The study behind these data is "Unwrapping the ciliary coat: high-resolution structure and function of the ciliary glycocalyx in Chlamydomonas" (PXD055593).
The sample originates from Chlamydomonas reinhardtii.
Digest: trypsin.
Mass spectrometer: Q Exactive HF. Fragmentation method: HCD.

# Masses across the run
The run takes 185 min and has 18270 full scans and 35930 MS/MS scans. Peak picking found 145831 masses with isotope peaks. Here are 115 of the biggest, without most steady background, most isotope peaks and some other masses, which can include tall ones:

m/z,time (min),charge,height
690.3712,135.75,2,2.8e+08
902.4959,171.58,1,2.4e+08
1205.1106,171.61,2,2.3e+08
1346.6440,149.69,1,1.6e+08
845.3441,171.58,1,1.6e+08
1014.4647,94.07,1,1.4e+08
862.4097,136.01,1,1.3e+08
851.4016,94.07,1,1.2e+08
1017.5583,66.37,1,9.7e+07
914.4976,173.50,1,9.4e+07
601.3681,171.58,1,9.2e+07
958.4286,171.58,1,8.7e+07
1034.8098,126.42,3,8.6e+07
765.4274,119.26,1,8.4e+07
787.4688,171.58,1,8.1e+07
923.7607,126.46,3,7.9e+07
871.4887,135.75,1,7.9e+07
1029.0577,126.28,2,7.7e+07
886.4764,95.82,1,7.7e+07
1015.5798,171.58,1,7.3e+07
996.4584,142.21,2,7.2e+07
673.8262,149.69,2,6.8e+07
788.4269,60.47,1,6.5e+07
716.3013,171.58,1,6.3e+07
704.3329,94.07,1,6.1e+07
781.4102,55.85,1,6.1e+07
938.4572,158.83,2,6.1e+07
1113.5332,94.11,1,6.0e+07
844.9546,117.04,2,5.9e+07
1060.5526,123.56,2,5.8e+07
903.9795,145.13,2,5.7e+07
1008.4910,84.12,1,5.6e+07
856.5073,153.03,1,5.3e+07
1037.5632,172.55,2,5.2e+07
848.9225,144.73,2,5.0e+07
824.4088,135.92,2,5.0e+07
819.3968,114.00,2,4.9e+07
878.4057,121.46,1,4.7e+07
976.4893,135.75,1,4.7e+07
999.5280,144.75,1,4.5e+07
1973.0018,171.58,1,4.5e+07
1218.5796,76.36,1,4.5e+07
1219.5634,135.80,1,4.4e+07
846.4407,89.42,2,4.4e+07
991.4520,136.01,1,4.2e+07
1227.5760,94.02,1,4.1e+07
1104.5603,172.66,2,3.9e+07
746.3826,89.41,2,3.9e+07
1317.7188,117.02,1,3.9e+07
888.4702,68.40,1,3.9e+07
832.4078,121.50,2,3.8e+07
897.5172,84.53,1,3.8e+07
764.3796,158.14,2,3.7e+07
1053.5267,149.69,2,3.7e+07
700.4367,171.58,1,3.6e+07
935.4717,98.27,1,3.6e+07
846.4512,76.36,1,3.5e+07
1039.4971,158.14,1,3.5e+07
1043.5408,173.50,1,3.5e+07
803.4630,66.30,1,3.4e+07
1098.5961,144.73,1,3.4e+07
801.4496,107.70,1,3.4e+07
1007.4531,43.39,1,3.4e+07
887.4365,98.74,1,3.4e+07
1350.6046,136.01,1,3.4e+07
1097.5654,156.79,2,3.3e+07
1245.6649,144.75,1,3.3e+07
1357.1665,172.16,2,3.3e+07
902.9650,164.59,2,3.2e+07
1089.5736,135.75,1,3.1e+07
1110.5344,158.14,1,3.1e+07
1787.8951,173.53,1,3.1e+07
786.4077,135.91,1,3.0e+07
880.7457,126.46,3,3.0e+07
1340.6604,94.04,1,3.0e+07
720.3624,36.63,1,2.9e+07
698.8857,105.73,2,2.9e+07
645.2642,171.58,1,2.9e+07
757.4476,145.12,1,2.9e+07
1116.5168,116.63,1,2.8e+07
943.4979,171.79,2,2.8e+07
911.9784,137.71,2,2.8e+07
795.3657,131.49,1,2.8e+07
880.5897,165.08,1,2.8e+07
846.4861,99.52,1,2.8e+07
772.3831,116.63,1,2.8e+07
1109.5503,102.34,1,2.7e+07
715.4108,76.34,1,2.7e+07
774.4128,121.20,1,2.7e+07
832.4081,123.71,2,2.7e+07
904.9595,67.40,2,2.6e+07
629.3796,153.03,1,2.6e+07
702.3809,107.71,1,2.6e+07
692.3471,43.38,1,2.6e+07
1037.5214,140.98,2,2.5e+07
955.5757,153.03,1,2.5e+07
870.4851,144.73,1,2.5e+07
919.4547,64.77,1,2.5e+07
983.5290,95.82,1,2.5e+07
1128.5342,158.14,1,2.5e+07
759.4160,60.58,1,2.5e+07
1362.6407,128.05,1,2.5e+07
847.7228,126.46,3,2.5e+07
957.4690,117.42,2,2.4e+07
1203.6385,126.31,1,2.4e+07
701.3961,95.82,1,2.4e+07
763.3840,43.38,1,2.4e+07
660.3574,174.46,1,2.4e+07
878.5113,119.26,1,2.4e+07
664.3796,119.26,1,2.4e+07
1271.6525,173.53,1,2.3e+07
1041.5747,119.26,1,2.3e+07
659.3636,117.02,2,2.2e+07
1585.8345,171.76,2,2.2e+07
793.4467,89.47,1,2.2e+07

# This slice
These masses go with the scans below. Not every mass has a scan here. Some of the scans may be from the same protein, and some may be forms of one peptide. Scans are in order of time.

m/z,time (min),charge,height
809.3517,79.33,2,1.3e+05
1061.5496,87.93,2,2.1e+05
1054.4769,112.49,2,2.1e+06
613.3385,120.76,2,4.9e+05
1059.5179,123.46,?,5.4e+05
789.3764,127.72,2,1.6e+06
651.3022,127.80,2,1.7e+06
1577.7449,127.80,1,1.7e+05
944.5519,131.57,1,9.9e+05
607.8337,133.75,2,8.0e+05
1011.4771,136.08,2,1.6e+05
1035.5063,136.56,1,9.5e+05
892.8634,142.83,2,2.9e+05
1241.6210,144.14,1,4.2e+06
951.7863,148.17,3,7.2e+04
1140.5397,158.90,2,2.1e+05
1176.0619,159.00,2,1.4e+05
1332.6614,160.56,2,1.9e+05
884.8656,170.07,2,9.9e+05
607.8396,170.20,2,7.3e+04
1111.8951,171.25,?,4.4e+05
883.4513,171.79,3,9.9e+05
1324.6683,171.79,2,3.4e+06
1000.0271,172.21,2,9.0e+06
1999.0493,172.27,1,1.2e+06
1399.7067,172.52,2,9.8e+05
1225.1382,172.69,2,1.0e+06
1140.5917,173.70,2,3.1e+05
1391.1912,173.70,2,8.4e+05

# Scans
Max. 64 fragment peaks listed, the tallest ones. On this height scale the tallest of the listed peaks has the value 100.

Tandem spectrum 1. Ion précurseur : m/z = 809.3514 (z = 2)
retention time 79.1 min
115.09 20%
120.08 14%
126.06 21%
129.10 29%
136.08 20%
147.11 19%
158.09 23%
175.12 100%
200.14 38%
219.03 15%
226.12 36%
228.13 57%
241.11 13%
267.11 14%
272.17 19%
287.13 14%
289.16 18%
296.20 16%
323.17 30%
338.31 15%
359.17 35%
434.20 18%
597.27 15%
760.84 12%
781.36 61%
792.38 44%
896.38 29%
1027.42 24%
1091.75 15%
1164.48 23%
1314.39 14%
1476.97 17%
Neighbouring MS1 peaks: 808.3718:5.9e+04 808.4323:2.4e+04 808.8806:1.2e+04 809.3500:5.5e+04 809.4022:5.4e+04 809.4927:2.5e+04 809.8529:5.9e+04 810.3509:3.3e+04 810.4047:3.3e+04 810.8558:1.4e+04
Top candidate: PPQMHMDGGGYASGGR
P(correct): 99%
Peak assignments: y1 at 175.12, y3 at 289.16, y9 at 781.36, y10 at 896.38, y11 at 1027.42, y12 at 1164.48, y15^2+ at 760.84, b3 at 323.17, y1-NH3 at 158.09, y4-NH3 at 359.17, int. PQ at 226.12, imm Y at 136.08

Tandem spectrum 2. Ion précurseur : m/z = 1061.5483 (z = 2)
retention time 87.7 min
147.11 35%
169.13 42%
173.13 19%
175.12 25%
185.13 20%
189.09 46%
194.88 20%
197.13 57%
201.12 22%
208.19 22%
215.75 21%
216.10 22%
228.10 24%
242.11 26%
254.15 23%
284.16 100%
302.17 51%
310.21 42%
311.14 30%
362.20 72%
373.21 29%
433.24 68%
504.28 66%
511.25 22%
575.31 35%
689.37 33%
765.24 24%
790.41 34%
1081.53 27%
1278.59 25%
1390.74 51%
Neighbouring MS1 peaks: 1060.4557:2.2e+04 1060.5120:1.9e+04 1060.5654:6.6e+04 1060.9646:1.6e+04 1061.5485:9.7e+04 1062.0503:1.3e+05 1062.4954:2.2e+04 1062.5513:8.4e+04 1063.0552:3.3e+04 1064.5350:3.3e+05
Top candidate: TSIASSGQPVLYQTNAAAGASK
P(correct): 99%
Peak assignments: y1 at 147.11, y4 at 362.20, y5 at 433.24, y6 at 504.28, y7 at 575.31, y8 at 689.37, y9 at 790.41, y11 at 1081.53, y14 at 1390.74, b2 at 189.09, b3 at 302.17, b4 at 373.21, b3-H2O at 284.16, int. PV-CO at 169.13, int. SI-CO at 173.13, int. IA at 185.13, int. PV at 197.13, int. SI at 201.12, int. TN at 216.10, int. PVL at 310.21

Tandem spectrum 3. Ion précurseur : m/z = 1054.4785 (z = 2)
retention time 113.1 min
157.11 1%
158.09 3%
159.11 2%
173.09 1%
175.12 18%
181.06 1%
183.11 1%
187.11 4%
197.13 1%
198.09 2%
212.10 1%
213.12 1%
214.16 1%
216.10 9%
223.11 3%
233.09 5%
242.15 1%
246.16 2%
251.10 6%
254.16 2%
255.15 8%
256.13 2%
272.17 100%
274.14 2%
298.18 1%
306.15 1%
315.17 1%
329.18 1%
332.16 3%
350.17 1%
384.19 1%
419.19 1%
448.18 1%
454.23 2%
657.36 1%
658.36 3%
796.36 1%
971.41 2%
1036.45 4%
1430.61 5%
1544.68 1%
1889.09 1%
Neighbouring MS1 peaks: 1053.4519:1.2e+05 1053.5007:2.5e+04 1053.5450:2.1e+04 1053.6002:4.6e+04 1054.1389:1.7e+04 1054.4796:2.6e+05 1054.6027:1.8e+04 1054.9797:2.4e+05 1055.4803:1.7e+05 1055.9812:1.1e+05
Top candidate: YSVSQIGTAETGFYC(+57.02)GDPR
P(correct): 90%
Peak assignments: y1 at 175.12, y2 at 272.17, y8 at 971.41, y13 at 1430.61, b2 at 251.10, b3 at 350.17, y1-H2O at 157.11, y1-NH3 at 158.09, y2-H2O at 254.16, y2-NH3 at 255.15, b2-H2O at 233.09, b3-H2O at 332.16, b4-H2O at 419.19, a2 at 223.11, int. SV-CO at 159.11, int. TA at 173.09, int. SV at 187.11, int. SQ-H2O at 198.09, int. QI-CO at 214.16, int. SQ at 216.10, int. QI at 242.15, int. SVS-H2O at 256.13, int. SVS at 274.14, int. TGF at 306.15, int. VSQ at 315.17, int. SQI at 329.18

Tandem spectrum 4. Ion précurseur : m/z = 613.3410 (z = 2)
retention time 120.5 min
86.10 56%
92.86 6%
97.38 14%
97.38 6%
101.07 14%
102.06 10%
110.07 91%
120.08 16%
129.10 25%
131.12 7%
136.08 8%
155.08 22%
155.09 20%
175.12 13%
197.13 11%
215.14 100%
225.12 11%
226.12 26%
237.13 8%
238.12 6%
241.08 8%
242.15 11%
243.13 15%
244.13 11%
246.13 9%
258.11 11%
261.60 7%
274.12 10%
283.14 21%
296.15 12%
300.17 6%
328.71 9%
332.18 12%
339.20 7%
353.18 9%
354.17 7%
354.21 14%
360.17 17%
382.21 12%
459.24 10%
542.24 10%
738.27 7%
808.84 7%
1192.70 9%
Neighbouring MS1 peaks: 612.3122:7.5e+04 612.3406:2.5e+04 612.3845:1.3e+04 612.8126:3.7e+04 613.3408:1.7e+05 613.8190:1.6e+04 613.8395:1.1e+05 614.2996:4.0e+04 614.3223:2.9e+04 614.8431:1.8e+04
Top candidate: PGAGVC(+57.02)IDKLPV
P(correct): 99%
Peak assignments: y2 at 215.14, b2 at 155.08, b3 at 226.12, b4 at 283.14, b5 at 382.21, b6 at 542.24, y2-H2O at 197.13, a5 at 354.21, imm L/I at 86.10

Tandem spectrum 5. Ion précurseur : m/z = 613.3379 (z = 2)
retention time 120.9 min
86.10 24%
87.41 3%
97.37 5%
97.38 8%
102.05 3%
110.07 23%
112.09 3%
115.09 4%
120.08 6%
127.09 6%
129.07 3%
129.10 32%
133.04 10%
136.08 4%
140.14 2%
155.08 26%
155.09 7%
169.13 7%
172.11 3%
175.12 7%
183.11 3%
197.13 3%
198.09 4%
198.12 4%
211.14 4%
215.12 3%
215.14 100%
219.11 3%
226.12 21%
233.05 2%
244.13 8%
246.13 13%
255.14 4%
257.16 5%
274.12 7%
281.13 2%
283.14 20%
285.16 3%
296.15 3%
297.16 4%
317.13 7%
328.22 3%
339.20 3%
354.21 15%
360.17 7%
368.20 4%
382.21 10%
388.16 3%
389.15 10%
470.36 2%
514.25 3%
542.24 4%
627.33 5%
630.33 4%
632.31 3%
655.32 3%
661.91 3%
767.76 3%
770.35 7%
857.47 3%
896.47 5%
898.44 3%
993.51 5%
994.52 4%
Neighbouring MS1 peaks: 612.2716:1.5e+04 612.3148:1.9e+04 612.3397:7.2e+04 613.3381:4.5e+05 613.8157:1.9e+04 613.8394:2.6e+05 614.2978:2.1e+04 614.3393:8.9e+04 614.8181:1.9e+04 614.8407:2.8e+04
The same precursor as scan 4 and at about the same time. The peaks in common include that scan's b2, b3, b4, b5, b6 and y2.
Top candidate: PGAGVC(+57.02)IDKLPV
P(correct): 99%
Peak assignments: y2 at 215.14, y3 at 328.22, b2 at 155.08, b3 at 226.12, b4 at 283.14, b5 at 382.21, b6 at 542.24, b7 at 655.32, b8 at 770.35, b9 at 898.44, y2-H2O at 197.13, b10-H2O at 993.51, a2 at 127.09, a3 at 198.12, a4 at 255.14, a5 at 354.21, a7 at 627.33, int. GA at 129.07, int. LP at 211.14, int. DK at 244.13, int. C(+57.02)I-CO at 246.13, int. C(+57.02)I at 274.12, int. GAGV at 285.16, int. GVC(+57.02) at 317.13, int. C(+57.02)ID at 389.15, imm L/I at 86.10, imm C(cam) at 133.04

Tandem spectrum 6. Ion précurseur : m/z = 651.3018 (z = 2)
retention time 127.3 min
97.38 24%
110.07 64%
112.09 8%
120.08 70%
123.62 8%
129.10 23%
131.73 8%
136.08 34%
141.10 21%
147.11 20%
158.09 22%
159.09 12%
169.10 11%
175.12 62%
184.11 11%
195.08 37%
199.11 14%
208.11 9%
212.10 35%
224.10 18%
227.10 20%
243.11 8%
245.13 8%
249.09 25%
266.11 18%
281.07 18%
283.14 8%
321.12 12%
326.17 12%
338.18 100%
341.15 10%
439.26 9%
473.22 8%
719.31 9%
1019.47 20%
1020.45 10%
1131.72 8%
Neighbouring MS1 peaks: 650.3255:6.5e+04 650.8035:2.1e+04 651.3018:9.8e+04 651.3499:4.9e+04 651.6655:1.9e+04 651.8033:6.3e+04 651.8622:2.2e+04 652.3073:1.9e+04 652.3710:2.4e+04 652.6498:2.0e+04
Top candidate: NPAGGGFFTDYR
P(correct): 70%
Peak assignments: y1 at 175.12, y2 at 338.18, y9 at 1019.47, b2 at 212.10, y1-NH3 at 158.09, b2-NH3 at 195.08, b3-NH3 at 266.11, a2 at 184.11, int. PA-CO at 141.10, int. PA at 169.10, int. AGGG at 243.11, imm R-NH3 at 112.09, imm F at 120.08, imm Y at 136.08

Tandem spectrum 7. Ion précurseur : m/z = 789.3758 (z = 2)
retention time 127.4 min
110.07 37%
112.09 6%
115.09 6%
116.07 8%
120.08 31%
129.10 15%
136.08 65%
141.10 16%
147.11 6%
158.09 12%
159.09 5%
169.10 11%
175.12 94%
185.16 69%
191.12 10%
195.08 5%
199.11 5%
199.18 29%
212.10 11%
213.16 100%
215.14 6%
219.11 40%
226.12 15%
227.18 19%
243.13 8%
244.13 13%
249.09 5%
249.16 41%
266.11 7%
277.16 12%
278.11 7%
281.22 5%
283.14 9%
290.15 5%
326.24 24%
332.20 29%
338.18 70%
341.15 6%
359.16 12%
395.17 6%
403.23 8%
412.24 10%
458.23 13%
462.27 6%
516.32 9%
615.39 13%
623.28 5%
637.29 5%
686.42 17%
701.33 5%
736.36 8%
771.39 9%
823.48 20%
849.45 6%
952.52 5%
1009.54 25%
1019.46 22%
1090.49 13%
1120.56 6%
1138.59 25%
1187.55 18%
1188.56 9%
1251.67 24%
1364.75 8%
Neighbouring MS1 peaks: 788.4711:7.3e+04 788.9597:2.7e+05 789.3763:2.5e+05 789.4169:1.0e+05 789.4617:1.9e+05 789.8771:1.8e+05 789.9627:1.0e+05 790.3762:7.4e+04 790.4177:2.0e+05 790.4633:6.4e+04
Top candidate: LYNPAGGGFFTDYR
P(correct): 99%
Peak assignments: y1 at 175.12, y2 at 338.18, y5 at 701.33, y9 at 1019.46, y10 at 1090.49, y11 at 1187.55, b2 at 277.16, y1-NH3 at 158.09, a2 at 249.16, int. PAG at 226.12, int. NPA at 283.14, imm R-NH3 at 112.09, imm F at 120.08, imm Y at 136.08
Probable co-eluting peptide: VLLLEGEHAVLLDR, charge 2, m/z 788.96; its peaks: b2 at 213.16, y2 at 290.15, b3 at 326.24, y3 at 403.23, y4 at 516.32, y5 at 615.39, y7 at 823.48, y8 at 952.52, y9 at 1009.54, y10 at 1138.59, y11 at 1251.67, y12 at 1364.75

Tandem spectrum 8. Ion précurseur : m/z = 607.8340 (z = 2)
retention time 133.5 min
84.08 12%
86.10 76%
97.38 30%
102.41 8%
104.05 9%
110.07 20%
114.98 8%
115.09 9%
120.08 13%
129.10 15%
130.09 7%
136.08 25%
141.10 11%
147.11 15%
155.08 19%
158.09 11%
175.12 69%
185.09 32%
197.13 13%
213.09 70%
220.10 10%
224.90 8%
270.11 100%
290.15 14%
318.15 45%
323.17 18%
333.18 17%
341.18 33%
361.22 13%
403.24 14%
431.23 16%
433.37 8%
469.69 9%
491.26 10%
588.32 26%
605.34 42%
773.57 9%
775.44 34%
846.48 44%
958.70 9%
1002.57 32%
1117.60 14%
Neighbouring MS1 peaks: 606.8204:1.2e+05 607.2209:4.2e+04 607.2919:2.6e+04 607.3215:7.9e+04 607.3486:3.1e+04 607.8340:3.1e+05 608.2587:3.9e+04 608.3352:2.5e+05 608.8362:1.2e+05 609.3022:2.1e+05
Top candidate: PDGVAGLPGYIR
P(correct): 99%
Peak assignments: y1 at 175.12, y5 at 605.34, y7 at 775.44, y8 at 846.48, y10 at 1002.57, y11 at 1117.60, b2 at 213.09, b3 at 270.11, y1-NH3 at 158.09, y4-NH3 at 491.26, y5-NH3 at 588.32, a2 at 185.09, int. PG at 155.08, int. PGY at 318.15, int. LPGY at 431.23, imm L/I at 86.10, imm Y at 136.08

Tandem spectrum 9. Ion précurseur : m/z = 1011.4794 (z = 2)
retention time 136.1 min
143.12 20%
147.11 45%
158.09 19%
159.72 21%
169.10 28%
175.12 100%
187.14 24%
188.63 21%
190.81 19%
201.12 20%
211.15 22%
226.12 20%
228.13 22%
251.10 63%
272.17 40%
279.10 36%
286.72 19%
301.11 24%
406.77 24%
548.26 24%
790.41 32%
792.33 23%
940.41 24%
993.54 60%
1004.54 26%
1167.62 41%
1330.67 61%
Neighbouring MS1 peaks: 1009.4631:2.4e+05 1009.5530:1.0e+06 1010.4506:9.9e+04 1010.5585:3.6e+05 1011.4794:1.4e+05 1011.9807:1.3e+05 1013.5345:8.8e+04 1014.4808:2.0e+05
Top candidate: DYADNIYYTLSLNATER
P(correct): 90%
Peak assignments: y1 at 175.12, y7 at 790.41, y9 at 1004.54, y11 at 1330.67, b2 at 279.10, y1-NH3 at 158.09, a2 at 251.10, int. LS at 201.12, int. NI at 228.13, int. ADN at 301.11

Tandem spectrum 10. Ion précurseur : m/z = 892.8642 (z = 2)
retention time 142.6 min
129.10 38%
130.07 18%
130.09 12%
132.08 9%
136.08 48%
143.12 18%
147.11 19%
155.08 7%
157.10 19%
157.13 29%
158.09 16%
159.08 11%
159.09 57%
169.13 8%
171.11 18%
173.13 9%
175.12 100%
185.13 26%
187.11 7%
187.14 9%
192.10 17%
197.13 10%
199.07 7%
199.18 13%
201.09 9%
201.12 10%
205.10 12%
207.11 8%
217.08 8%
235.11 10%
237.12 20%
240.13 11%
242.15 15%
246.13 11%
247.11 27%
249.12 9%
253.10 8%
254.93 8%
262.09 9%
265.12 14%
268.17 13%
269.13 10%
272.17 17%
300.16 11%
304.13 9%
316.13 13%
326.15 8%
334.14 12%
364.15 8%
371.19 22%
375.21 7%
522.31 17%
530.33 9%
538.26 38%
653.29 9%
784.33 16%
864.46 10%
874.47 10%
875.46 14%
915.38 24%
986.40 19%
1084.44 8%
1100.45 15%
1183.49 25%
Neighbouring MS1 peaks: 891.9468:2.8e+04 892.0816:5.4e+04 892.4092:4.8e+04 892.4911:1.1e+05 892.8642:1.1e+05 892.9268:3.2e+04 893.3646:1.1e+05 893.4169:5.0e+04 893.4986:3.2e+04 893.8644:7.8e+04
Top candidate: YTSWM(+15.99)NAMMDSFER
P(correct): 99%
Peak assignments: y1 at 175.12, y4 at 538.26, y5 at 653.29, y6 at 784.33, y7 at 915.38, y8 at 986.40, y9 at 1100.45, b2 at 265.12, y1-NH3 at 158.09, y10-CH4SO at 1183.49, b2-H2O at 247.11, b3-H2O at 334.14, a2 at 237.12, int. SFE at 364.15, imm Y at 136.08, imm W at 159.09

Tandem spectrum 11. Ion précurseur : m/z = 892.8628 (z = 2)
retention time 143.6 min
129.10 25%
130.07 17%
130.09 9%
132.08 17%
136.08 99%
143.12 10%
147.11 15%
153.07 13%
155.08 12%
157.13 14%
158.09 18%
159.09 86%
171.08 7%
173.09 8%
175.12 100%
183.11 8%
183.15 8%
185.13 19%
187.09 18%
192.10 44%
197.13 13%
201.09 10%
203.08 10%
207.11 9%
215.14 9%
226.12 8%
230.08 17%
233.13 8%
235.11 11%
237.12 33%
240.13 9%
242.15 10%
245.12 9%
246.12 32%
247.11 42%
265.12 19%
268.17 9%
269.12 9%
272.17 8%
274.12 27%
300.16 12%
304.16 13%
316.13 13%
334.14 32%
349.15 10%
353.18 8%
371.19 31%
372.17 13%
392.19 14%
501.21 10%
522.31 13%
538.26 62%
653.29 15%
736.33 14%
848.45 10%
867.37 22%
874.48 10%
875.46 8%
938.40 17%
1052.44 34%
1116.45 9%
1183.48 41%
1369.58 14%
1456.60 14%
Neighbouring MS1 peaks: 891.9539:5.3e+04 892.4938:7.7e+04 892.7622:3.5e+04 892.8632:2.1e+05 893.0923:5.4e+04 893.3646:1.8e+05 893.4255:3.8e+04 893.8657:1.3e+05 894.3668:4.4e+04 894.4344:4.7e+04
Same precursor as scan 10. A modification may sit on another residue here, which would move the fragments between the two sites. Shared peaks include scan 10's b2, y1, y4 and y5.
Top candidate: YTSWMNAM(+15.99)MDSFER
P(correct): 65%
Close rivals: YTSWMNAMM(+15.99)DSFER 20%
Peak assignments, assuming the first: y1 at 175.12, y2 at 304.16, y4 at 538.26, y5 at 653.29, y9 at 1116.45, b2 at 265.12, y1-NH3 at 158.09, y7-CH4SO at 867.37, y8-CH4SO at 938.40, y12-CH4SO at 1456.60, b2-H2O at 247.11, b3-H2O at 334.14, a2 at 237.12, int. SF-CO at 207.11, int. SF at 235.11, int. SW-CO at 246.12, int. SW at 274.12, imm Y at 136.08, imm W at 159.09

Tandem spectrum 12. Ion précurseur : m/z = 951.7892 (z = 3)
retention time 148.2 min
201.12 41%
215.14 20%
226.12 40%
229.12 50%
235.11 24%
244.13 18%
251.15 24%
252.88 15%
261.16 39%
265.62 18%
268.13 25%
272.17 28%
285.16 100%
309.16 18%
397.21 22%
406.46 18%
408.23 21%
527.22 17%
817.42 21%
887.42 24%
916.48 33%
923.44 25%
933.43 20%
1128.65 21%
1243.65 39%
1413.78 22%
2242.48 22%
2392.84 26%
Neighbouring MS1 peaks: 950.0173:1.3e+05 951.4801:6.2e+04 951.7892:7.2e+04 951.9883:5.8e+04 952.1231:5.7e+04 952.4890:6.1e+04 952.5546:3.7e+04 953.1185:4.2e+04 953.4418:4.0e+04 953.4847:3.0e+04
Top candidate: VEDGEFEENEVYAVDIVVSSGEGKPR
P(correct): 90%
Peak assignments: y2 at 272.17, y8 at 817.42, y9 at 916.48, y11 at 1128.65, y12 at 1243.65, y14 at 1413.78, b2 at 229.12, y5-NH3^2+ at 285.16, a2 at 201.12, int. YA at 235.11

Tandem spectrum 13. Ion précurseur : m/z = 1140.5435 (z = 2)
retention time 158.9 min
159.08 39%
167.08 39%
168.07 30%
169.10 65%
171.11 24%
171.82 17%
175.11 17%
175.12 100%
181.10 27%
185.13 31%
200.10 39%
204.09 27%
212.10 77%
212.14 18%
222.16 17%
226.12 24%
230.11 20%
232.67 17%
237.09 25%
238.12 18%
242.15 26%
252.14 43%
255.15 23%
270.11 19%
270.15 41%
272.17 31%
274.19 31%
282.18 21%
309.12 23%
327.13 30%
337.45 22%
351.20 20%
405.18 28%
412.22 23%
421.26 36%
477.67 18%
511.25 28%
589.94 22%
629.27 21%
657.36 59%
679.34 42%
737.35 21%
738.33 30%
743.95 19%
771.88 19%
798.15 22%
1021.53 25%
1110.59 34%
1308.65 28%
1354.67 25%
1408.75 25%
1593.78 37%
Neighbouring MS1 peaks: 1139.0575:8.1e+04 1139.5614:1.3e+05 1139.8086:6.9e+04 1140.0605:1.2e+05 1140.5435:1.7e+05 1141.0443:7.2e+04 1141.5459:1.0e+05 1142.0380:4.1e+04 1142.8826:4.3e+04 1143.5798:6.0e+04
Top candidate: AQQSAHDAVM(+15.99)DFILSGGDFVR
P(correct): 85%
Peak assignments: y1 at 175.12, y2 at 274.19, y3 at 421.26, y7 at 737.35, y10 at 1110.59, y14^2+ at 771.88, b2 at 200.10, y12-CH4SO at 1308.65, y15-CH4SO at 1593.78

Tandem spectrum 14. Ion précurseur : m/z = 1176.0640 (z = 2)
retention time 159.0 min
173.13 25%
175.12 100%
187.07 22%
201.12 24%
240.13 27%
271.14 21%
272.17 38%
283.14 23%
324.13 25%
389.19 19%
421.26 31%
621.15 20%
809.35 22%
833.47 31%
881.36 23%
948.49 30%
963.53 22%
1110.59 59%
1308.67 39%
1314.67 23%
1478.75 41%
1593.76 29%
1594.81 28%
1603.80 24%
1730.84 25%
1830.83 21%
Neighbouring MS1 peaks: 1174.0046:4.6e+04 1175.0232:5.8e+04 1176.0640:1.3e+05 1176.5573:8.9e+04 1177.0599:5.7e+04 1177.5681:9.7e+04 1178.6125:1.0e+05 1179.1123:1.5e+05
Relative to scan 13, the neutral mass is about 71.04 Da heavier. Shared peaks include that scan's y1, y3 and y10. Moved by the same mass: that scan's b2 to 271.14 (b3 here).
Top candidate: AAQQSAHDAVM(+15.99)DFILSGGDFVR
P(correct): 90%
Peak assignments: y1 at 175.12, y3 at 421.26, y9 at 963.53, y10 at 1110.59, b3 at 271.14, b8 at 809.35, int. AHD at 324.13

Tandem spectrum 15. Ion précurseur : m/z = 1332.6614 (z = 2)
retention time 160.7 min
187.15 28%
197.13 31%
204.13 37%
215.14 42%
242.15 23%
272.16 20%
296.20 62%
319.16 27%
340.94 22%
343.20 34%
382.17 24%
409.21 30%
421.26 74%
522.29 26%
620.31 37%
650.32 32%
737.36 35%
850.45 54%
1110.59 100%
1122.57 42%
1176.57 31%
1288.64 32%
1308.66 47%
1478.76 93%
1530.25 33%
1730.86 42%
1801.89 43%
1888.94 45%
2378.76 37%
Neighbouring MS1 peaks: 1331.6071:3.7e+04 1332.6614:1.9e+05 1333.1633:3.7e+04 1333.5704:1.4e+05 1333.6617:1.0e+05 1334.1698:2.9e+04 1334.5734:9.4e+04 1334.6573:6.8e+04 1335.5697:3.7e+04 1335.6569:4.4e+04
Against scan 14, this peptide measures about 313.19 Da heavier. The peaks in common include scan 14's y3 and y10. Shifted by that mass: that scan's b8 to 1122.57 (b11 here).
Top candidate: ITVAAQQSAHDAVM(+15.99)DFILSGGDFVR
P(correct): 90%
Peak assignments: y3 at 421.26, y6 at 650.32, y7 at 737.36, y8 at 850.45, y10 at 1110.59, b2 at 215.14, b11 at 1122.57, y12-CH4SO at 1308.66, y14-CH4SO at 1478.76, y16-CH4SO at 1730.86, y17-CH4SO at 1801.89, b2-H2O at 197.13, b3-H2O at 296.20, b12-NH3 at 1176.57, a2 at 187.15, int. VAA at 242.15, int. TVA at 272.16, int. TVAA at 343.20

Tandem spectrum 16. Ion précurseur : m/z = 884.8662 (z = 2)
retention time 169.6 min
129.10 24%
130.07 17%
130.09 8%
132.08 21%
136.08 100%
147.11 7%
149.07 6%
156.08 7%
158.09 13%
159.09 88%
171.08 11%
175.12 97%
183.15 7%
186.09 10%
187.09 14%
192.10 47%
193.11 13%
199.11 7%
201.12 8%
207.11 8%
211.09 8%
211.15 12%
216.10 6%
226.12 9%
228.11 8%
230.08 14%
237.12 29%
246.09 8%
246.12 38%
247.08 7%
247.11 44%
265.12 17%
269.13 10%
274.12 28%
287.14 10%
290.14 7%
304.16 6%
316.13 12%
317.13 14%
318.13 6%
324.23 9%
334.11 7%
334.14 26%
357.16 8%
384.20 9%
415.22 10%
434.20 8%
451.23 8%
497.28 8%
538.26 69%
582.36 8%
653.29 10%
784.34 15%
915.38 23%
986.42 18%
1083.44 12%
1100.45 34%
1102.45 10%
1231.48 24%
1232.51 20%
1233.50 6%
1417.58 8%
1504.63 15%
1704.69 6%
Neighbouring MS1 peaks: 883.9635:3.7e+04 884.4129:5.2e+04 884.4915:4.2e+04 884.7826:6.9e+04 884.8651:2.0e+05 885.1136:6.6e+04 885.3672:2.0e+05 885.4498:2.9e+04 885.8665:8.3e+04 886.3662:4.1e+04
Compared with scan 10, this peptide measures about 16.00 Da lighter. Recurring here: that scan's b2, y1, y4, y5, y6, y7, y8 and y9.
Top candidate: YTSWMNAMMDSFER
P(correct): 99%
Peak assignments: y1 at 175.12, y2 at 304.16, y3 at 451.23, y4 at 538.26, y5 at 653.29, y6 at 784.34, y7 at 915.38, y8 at 986.42, y9 at 1100.45, y11 at 1417.58, y12 at 1504.63, b2 at 265.12, b10 at 1231.48, y1-NH3 at 158.09, y2-NH3 at 287.14, y3-NH3 at 434.20, y9-NH3 at 1083.44, b2-H2O at 247.11, b3-H2O at 334.14, a2 at 237.12, int. NA at 186.09, int. MN at 246.09, int. SW-CO at 246.12, int. SW at 274.12, int. MNA at 317.13, int. WM at 318.13, int. MDS at 334.11, imm Y at 136.08, imm W at 159.09

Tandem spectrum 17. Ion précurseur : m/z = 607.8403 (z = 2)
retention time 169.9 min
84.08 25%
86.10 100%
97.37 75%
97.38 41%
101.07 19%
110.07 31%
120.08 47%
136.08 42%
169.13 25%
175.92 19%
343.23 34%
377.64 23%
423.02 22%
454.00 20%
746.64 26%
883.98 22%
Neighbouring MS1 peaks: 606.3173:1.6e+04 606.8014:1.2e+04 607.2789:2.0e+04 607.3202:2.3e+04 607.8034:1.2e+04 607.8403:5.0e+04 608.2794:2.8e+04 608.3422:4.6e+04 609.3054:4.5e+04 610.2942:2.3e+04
Top candidate: LDDTARISPVK
P(correct): 60%
Peak assignments: y3 at 343.23, imm K-NH3 at 84.08, imm L/I at 86.10

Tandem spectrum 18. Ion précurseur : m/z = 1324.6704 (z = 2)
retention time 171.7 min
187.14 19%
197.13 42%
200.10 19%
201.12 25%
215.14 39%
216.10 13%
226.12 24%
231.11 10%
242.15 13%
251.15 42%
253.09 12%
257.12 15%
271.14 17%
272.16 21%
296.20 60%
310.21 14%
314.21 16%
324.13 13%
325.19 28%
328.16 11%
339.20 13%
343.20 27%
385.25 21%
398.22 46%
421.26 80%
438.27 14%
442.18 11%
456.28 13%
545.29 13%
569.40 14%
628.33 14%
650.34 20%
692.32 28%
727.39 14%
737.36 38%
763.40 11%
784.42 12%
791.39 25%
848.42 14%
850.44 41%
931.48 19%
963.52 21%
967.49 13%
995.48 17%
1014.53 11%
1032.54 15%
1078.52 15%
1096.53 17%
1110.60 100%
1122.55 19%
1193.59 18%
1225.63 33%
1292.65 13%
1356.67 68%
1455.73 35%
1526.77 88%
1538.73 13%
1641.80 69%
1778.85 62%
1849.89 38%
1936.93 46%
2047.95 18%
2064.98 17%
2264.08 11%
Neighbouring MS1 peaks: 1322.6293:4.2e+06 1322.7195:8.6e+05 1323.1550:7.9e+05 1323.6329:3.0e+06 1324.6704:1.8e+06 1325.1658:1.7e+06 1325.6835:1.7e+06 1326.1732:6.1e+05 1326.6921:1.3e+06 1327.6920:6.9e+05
Compared with scan 15, the neutral mass is about 15.98 Da lighter. Recurring here: scan 15's b2, b11, y3, y7, y8 and y10.
Top candidate: ITVAAQQSAHDAVMDFILSGGDFVR
P(correct): 99%
Peak assignments: y3 at 421.26, y7 at 737.36, y8 at 850.44, y9 at 963.52, y10 at 1110.60, y11 at 1225.63, y12 at 1356.67, y13 at 1455.73, y14 at 1526.77, y15 at 1641.80, y16 at 1778.85, y17 at 1849.89, y18 at 1936.93, y19 at 2064.98, y21 at 2264.08, b2 at 215.14, b3 at 314.21, b4 at 385.25, b5 at 456.28, b11 at 1122.55, b12 at 1193.59, b13 at 1292.65, b15 at 1538.73, y19-NH3 at 2047.95, b2-H2O at 197.13, b3-H2O at 296.20, b5-H2O at 438.27, a2 at 187.14, int. AQ at 200.10, int. TV at 201.12, int. QS at 216.10, int. VAA at 242.15, int. HD at 253.09, int. QQ at 257.12, int. AAQ at 271.14, int. TVA at 272.16, int. AHD at 324.13, int. AQQ at 328.16, int. TVAA at 343.20

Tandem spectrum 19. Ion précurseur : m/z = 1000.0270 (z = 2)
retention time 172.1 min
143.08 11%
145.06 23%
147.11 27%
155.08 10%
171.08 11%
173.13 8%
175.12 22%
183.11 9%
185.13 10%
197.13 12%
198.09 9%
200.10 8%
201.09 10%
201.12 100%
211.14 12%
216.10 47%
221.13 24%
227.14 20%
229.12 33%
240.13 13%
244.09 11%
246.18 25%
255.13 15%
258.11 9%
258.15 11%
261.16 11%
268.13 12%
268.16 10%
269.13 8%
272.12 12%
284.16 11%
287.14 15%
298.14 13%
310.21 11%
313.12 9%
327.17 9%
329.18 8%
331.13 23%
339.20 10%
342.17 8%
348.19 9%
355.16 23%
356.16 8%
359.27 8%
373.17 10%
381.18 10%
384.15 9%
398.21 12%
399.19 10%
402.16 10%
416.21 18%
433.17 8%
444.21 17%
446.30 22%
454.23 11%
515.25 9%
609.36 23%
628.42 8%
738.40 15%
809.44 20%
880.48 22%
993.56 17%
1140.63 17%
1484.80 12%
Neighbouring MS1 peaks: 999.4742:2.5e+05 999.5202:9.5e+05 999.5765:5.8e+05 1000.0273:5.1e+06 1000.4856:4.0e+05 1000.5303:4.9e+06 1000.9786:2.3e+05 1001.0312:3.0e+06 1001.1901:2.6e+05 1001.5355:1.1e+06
Top candidate: DLSGAAGSSLFLAAEYSIVK
P(correct): 99%
Peak assignments: y1 at 147.11, y2 at 246.18, y3 at 359.27, y4 at 446.30, y5 at 609.36, y6 at 738.40, y7 at 809.44, y8 at 880.48, y9 at 993.56, y10 at 1140.63, y14 at 1484.80, b2 at 229.12, b4 at 373.17, b5 at 444.21, b6 at 515.25, b3-H2O at 298.14, b4-H2O at 355.16, a2 at 201.12, a5 at 416.21, int. AA at 143.08, int. SG at 145.06, int. LA at 185.13, int. SGA-H2O at 198.09, int. GAA at 200.10, int. AE at 201.09, int. SGA at 216.10, int. LSG-H2O at 240.13, int. LSG at 258.15, int. LF at 261.16, int. AAE at 272.12, int. SGAA at 287.14, int. LSGA at 329.18, int. SLF at 348.19

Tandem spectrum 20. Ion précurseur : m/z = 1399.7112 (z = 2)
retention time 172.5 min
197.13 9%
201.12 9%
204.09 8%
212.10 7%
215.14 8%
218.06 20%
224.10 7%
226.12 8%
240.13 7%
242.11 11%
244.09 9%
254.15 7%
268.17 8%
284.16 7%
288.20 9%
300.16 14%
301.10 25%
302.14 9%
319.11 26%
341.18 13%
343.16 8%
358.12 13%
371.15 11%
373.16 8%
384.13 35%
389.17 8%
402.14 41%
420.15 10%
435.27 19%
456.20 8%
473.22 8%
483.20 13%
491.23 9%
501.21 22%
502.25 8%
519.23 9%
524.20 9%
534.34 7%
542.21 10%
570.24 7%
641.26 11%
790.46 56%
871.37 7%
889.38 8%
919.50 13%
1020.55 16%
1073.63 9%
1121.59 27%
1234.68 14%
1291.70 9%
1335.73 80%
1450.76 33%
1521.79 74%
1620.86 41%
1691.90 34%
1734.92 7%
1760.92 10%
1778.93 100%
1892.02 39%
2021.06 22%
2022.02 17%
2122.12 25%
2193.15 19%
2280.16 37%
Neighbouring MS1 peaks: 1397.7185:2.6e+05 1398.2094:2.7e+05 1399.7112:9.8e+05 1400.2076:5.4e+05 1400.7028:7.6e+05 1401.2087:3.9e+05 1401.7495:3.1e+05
Top candidate: C(+57.02)GTTVSATEISAVADTLTTEGAQVFLR
P(correct): 99%
Peak assignments: y2 at 288.20, y3 at 435.27, y4 at 534.34, y7 at 790.46, y8 at 919.50, y9 at 1020.55, y10 at 1121.59, y11 at 1234.68, y12 at 1335.73, y13 at 1450.76, y14 at 1521.79, y15 at 1620.86, y16 at 1691.90, y17 at 1778.93, y18 at 1892.02, y19 at 2021.06, y20 at 2122.12, y21 at 2193.15, y22 at 2280.16, b2 at 218.06, b3 at 319.11, b4 at 420.15, b5 at 519.23, y17-H2O at 1760.92, b3-H2O at 301.10, b4-H2O at 402.14, b5-H2O at 501.21, b9-H2O at 889.38, a5 at 491.23, int. TL-H2O at 197.13, int. TV at 201.12, int. TL at 215.14, int. ATE at 302.14, int. SATE at 389.17

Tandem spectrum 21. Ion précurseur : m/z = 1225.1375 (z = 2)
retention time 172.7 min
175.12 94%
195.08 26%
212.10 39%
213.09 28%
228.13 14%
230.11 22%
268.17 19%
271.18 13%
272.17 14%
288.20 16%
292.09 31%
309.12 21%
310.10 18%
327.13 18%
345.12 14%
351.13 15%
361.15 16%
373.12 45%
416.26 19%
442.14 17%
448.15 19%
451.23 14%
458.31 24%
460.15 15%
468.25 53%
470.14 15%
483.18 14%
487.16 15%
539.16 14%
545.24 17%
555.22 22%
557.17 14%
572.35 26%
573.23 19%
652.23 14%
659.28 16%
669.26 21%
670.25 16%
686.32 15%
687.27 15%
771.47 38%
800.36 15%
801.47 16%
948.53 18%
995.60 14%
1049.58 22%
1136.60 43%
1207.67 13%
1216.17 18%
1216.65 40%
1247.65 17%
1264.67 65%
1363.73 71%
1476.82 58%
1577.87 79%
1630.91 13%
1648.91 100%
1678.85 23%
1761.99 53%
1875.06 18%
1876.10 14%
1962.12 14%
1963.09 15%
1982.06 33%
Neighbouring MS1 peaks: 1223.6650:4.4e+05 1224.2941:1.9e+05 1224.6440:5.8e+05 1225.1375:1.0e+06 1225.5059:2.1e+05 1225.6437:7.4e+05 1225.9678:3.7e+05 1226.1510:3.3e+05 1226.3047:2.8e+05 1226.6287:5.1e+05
Top candidate: NPDC(+57.02)SLLATLVQSTFTQGVQLR as its M+1 isotope
P(correct): 99%
Peak assignments: y1 at 175.12, y2 at 288.20, y3 at 416.26, y5 at 572.35, y8 at 948.53, y9 at 1049.58, y10 at 1136.60, y11 at 1264.67, y12 at 1363.73, y13 at 1476.82, y14 at 1577.87, y15 at 1648.91, y16 at 1761.99, y17 at 1875.06, y18 at 1962.12, b2 at 212.10, b3 at 327.13, b4 at 487.16, b6 at 687.27, b7 at 800.36, y2-NH3 at 271.18, y11-NH3 at 1247.65, y15-H2O at 1630.91, b2-NH3 at 195.08, b3-H2O at 309.12, b3-NH3 at 310.10, b4-NH3 at 470.14, b5-NH3 at 557.17, b6-H2O at 669.26, b6-NH3 at 670.25, a6 at 659.28, int. PD at 213.09, int. VQ at 228.13, int. TQ at 230.11, int. C(+57.02)SL at 361.15, int. PDC(+57.02) at 373.12, int. PDC(+57.02)S at 460.15, int. PDC(+57.02)SLL at 686.32

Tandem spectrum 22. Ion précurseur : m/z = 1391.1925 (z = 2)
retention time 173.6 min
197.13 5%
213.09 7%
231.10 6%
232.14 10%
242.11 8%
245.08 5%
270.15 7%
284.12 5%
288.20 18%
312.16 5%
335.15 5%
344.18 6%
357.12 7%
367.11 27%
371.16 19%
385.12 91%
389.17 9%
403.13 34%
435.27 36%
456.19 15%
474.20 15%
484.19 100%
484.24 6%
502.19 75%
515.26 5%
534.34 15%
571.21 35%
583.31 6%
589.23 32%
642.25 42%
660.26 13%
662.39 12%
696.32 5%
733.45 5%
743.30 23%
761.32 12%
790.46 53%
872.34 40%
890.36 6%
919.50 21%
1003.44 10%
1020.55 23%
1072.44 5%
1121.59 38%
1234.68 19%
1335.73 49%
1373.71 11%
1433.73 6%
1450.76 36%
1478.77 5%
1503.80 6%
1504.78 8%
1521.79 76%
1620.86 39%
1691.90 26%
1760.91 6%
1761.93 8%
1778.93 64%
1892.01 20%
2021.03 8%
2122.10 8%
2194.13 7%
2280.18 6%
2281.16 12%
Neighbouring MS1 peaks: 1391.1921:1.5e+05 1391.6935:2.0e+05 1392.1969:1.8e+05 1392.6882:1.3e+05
Against scan 20, this peptide measures about 17.04 Da lighter. Shared peaks include scan 20's y13, y14, y15, y16, y17, y18, y20 and y22. Moved by the same mass: scan 20's b5 to 502.19.
Top candidate: C(+39.99)GTTVSATEISAVADTLTTEGAQVFLR
P(correct): 70%
Peak assignments: y2 at 288.20, y3 at 435.27, y4 at 534.34, y5 at 662.39, y6 at 733.45, y7 at 790.46, y8 at 919.50, y9 at 1020.55, y10 at 1121.59, y11 at 1234.68, y12 at 1335.73, y13 at 1450.76, y14 at 1521.79, y15 at 1620.86, y16 at 1691.90, y17 at 1778.93, y18 at 1892.01, y20 at 2122.10, y22 at 2280.18, b4 at 403.13, b5 at 502.19, b6 at 589.23, b7 at 660.26, b8 at 761.32, b9 at 890.36, b10 at 1003.44, y13-NH3 at 1433.73, y14-H2O at 1503.80, y14-NH3 at 1504.78, y17-H2O at 1760.91, y17-NH3 at 1761.93, b4-H2O at 385.12, b5-H2O at 484.19, b6-H2O at 571.21, b7-H2O at 642.25, b8-H2O at 743.30, b9-H2O at 872.34, a5 at 474.20, int. TE-H2O at 213.09, int. TE at 231.10, int. TEI at 344.18, int. SATE at 389.17, y22 isotope at 2281.16

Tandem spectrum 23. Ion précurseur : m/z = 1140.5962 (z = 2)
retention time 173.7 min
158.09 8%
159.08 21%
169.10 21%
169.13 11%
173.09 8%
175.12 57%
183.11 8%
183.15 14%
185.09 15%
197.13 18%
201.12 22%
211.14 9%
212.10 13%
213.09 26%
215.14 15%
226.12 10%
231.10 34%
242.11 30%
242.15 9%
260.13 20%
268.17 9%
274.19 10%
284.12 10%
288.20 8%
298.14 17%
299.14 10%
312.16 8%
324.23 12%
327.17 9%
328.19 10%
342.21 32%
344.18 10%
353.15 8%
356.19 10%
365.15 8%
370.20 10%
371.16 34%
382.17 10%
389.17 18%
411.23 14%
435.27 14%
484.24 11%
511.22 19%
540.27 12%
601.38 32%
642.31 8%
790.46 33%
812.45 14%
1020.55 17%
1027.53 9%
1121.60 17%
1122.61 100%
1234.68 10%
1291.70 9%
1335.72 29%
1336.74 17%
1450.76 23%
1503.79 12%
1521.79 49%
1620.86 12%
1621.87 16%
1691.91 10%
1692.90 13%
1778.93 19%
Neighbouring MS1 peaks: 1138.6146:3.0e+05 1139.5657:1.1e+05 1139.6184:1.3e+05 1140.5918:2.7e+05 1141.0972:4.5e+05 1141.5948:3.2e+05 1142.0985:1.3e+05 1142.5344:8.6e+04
Relative to scan 20, the neutral mass is about 518.23 Da lighter. The peaks in common include scan 20's y10, y11, y12, y13, y14, y15, y16 and y17.
Top candidate: SATEISAVADTLTTEGAQVFLR
P(correct): 99%
Peak assignments: y1 at 175.12, y2 at 288.20, y3 at 435.27, y7 at 790.46, y9 at 1020.55, y10 at 1121.60, y11 at 1234.68, y12 at 1335.72, y13 at 1450.76, y14 at 1521.79, y15 at 1620.86, y16 at 1691.91, y17 at 1778.93, b2 at 159.08, b3 at 260.13, b4 at 389.17, y1-NH3 at 158.09, y14-H2O at 1503.79, b3-H2O at 242.11, b4-H2O at 371.16, b5-H2O at 484.24, b7-H2O at 642.31, int. AT at 173.09, int. IS-H2O at 183.11, int. TL-H2O at 197.13, int. IS at 201.12, int. TE-H2O at 213.09, int. TL at 215.14, int. TE at 231.10, int. AVA at 242.15, int. TEI at 344.18, y15 isotope at 1621.87

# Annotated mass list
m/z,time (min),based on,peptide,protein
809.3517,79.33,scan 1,PPQMHMDGGGYASGGR,Protein kinase domain-containing protein (A0A2K3D5B0)
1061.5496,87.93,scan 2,TSIASSGQPVLYQTNAAAGASK,Protein kinase domain-containing protein (A0A2K3D5B0)
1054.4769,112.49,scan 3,YSVSQIGTAETGFYC(+57.02)GDPR,gp2
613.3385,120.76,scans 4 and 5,PGAGVC(+57.02)IDKLPV,gp2
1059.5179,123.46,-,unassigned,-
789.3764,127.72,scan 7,LYNPAGGGFFTDYR,gp2
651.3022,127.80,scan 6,NPAGGGFFTDYR (uncertain),"gp2, if the peptide is right"
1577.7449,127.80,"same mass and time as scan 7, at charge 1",LYNPAGGGFFTDYR,gp2
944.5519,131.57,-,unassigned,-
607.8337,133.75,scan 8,PDGVAGLPGYIR,gp2
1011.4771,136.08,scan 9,DYADNIYYTLSLNATER,gp2
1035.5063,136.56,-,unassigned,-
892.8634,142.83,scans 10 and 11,YTSWM(+15.99)NAMMDSFER,gp2
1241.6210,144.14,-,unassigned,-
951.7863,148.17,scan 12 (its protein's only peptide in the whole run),VEDGEFEENEVYAVDIVVSSGEGKPR,Peptidase M24 domain-containing protein (A8JAW4) (rests on one peptide)
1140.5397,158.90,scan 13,AQQSAHDAVM(+15.99)DFILSGGDFVR,gp2
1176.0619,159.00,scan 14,AAQQSAHDAVM(+15.99)DFILSGGDFVR,gp2
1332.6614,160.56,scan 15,ITVAAQQSAHDAVM(+15.99)DFILSGGDFVR,gp2
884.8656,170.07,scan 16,YTSWMNAMMDSFER,gp2
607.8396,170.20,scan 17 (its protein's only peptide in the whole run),LDDTARISPVK (uncertain),"Uncharacterized protein (A0A2K3DBE7), if the peptide is right (rests on one peptide)"
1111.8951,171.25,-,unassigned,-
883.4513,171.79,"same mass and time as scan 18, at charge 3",ITVAAQQSAHDAVMDFILSGGDFVR,gp2
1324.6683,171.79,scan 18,ITVAAQQSAHDAVMDFILSGGDFVR,gp2
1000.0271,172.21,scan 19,DLSGAAGSSLFLAAEYSIVK,gp2
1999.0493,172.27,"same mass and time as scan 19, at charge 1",DLSGAAGSSLFLAAEYSIVK,gp2
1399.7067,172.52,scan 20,C(+57.02)GTTVSATEISAVADTLTTEGAQVFLR,gp2
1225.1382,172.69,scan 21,NPDC(+57.02)SLLATLVQSTFTQGVQLR as its M+1 isotope,gp2
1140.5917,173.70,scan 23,SATEISAVADTLTTEGAQVFLR,gp2
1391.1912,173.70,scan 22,C(+39.99)GTTVSATEISAVADTLTTEGAQVFLR (uncertain),"gp2, if the peptide is right"

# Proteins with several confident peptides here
- Scans 1 and 2: 2 peptides of Protein kinase domain-containing protein (CHLRE_12g538300v5, A0A2K3D5B0). These scans cover residues 514-551 of its 640 residues.
- Scans 3, 4, 5, 7, 8, 9, 10, 11, 13, 14, 15, 16, 18, 19, 20, 21 and 23: 13 peptides of Cell wall glycoprotein GP2 (gp2, A1KR25). These scans cover residues 96-112, 211-249, 533-544, 645-666, 673-699, 841-854, 917-930, 1142-1166 and 1215-1226 of its 1226 residues. Scans 6 and 22 may belong here too.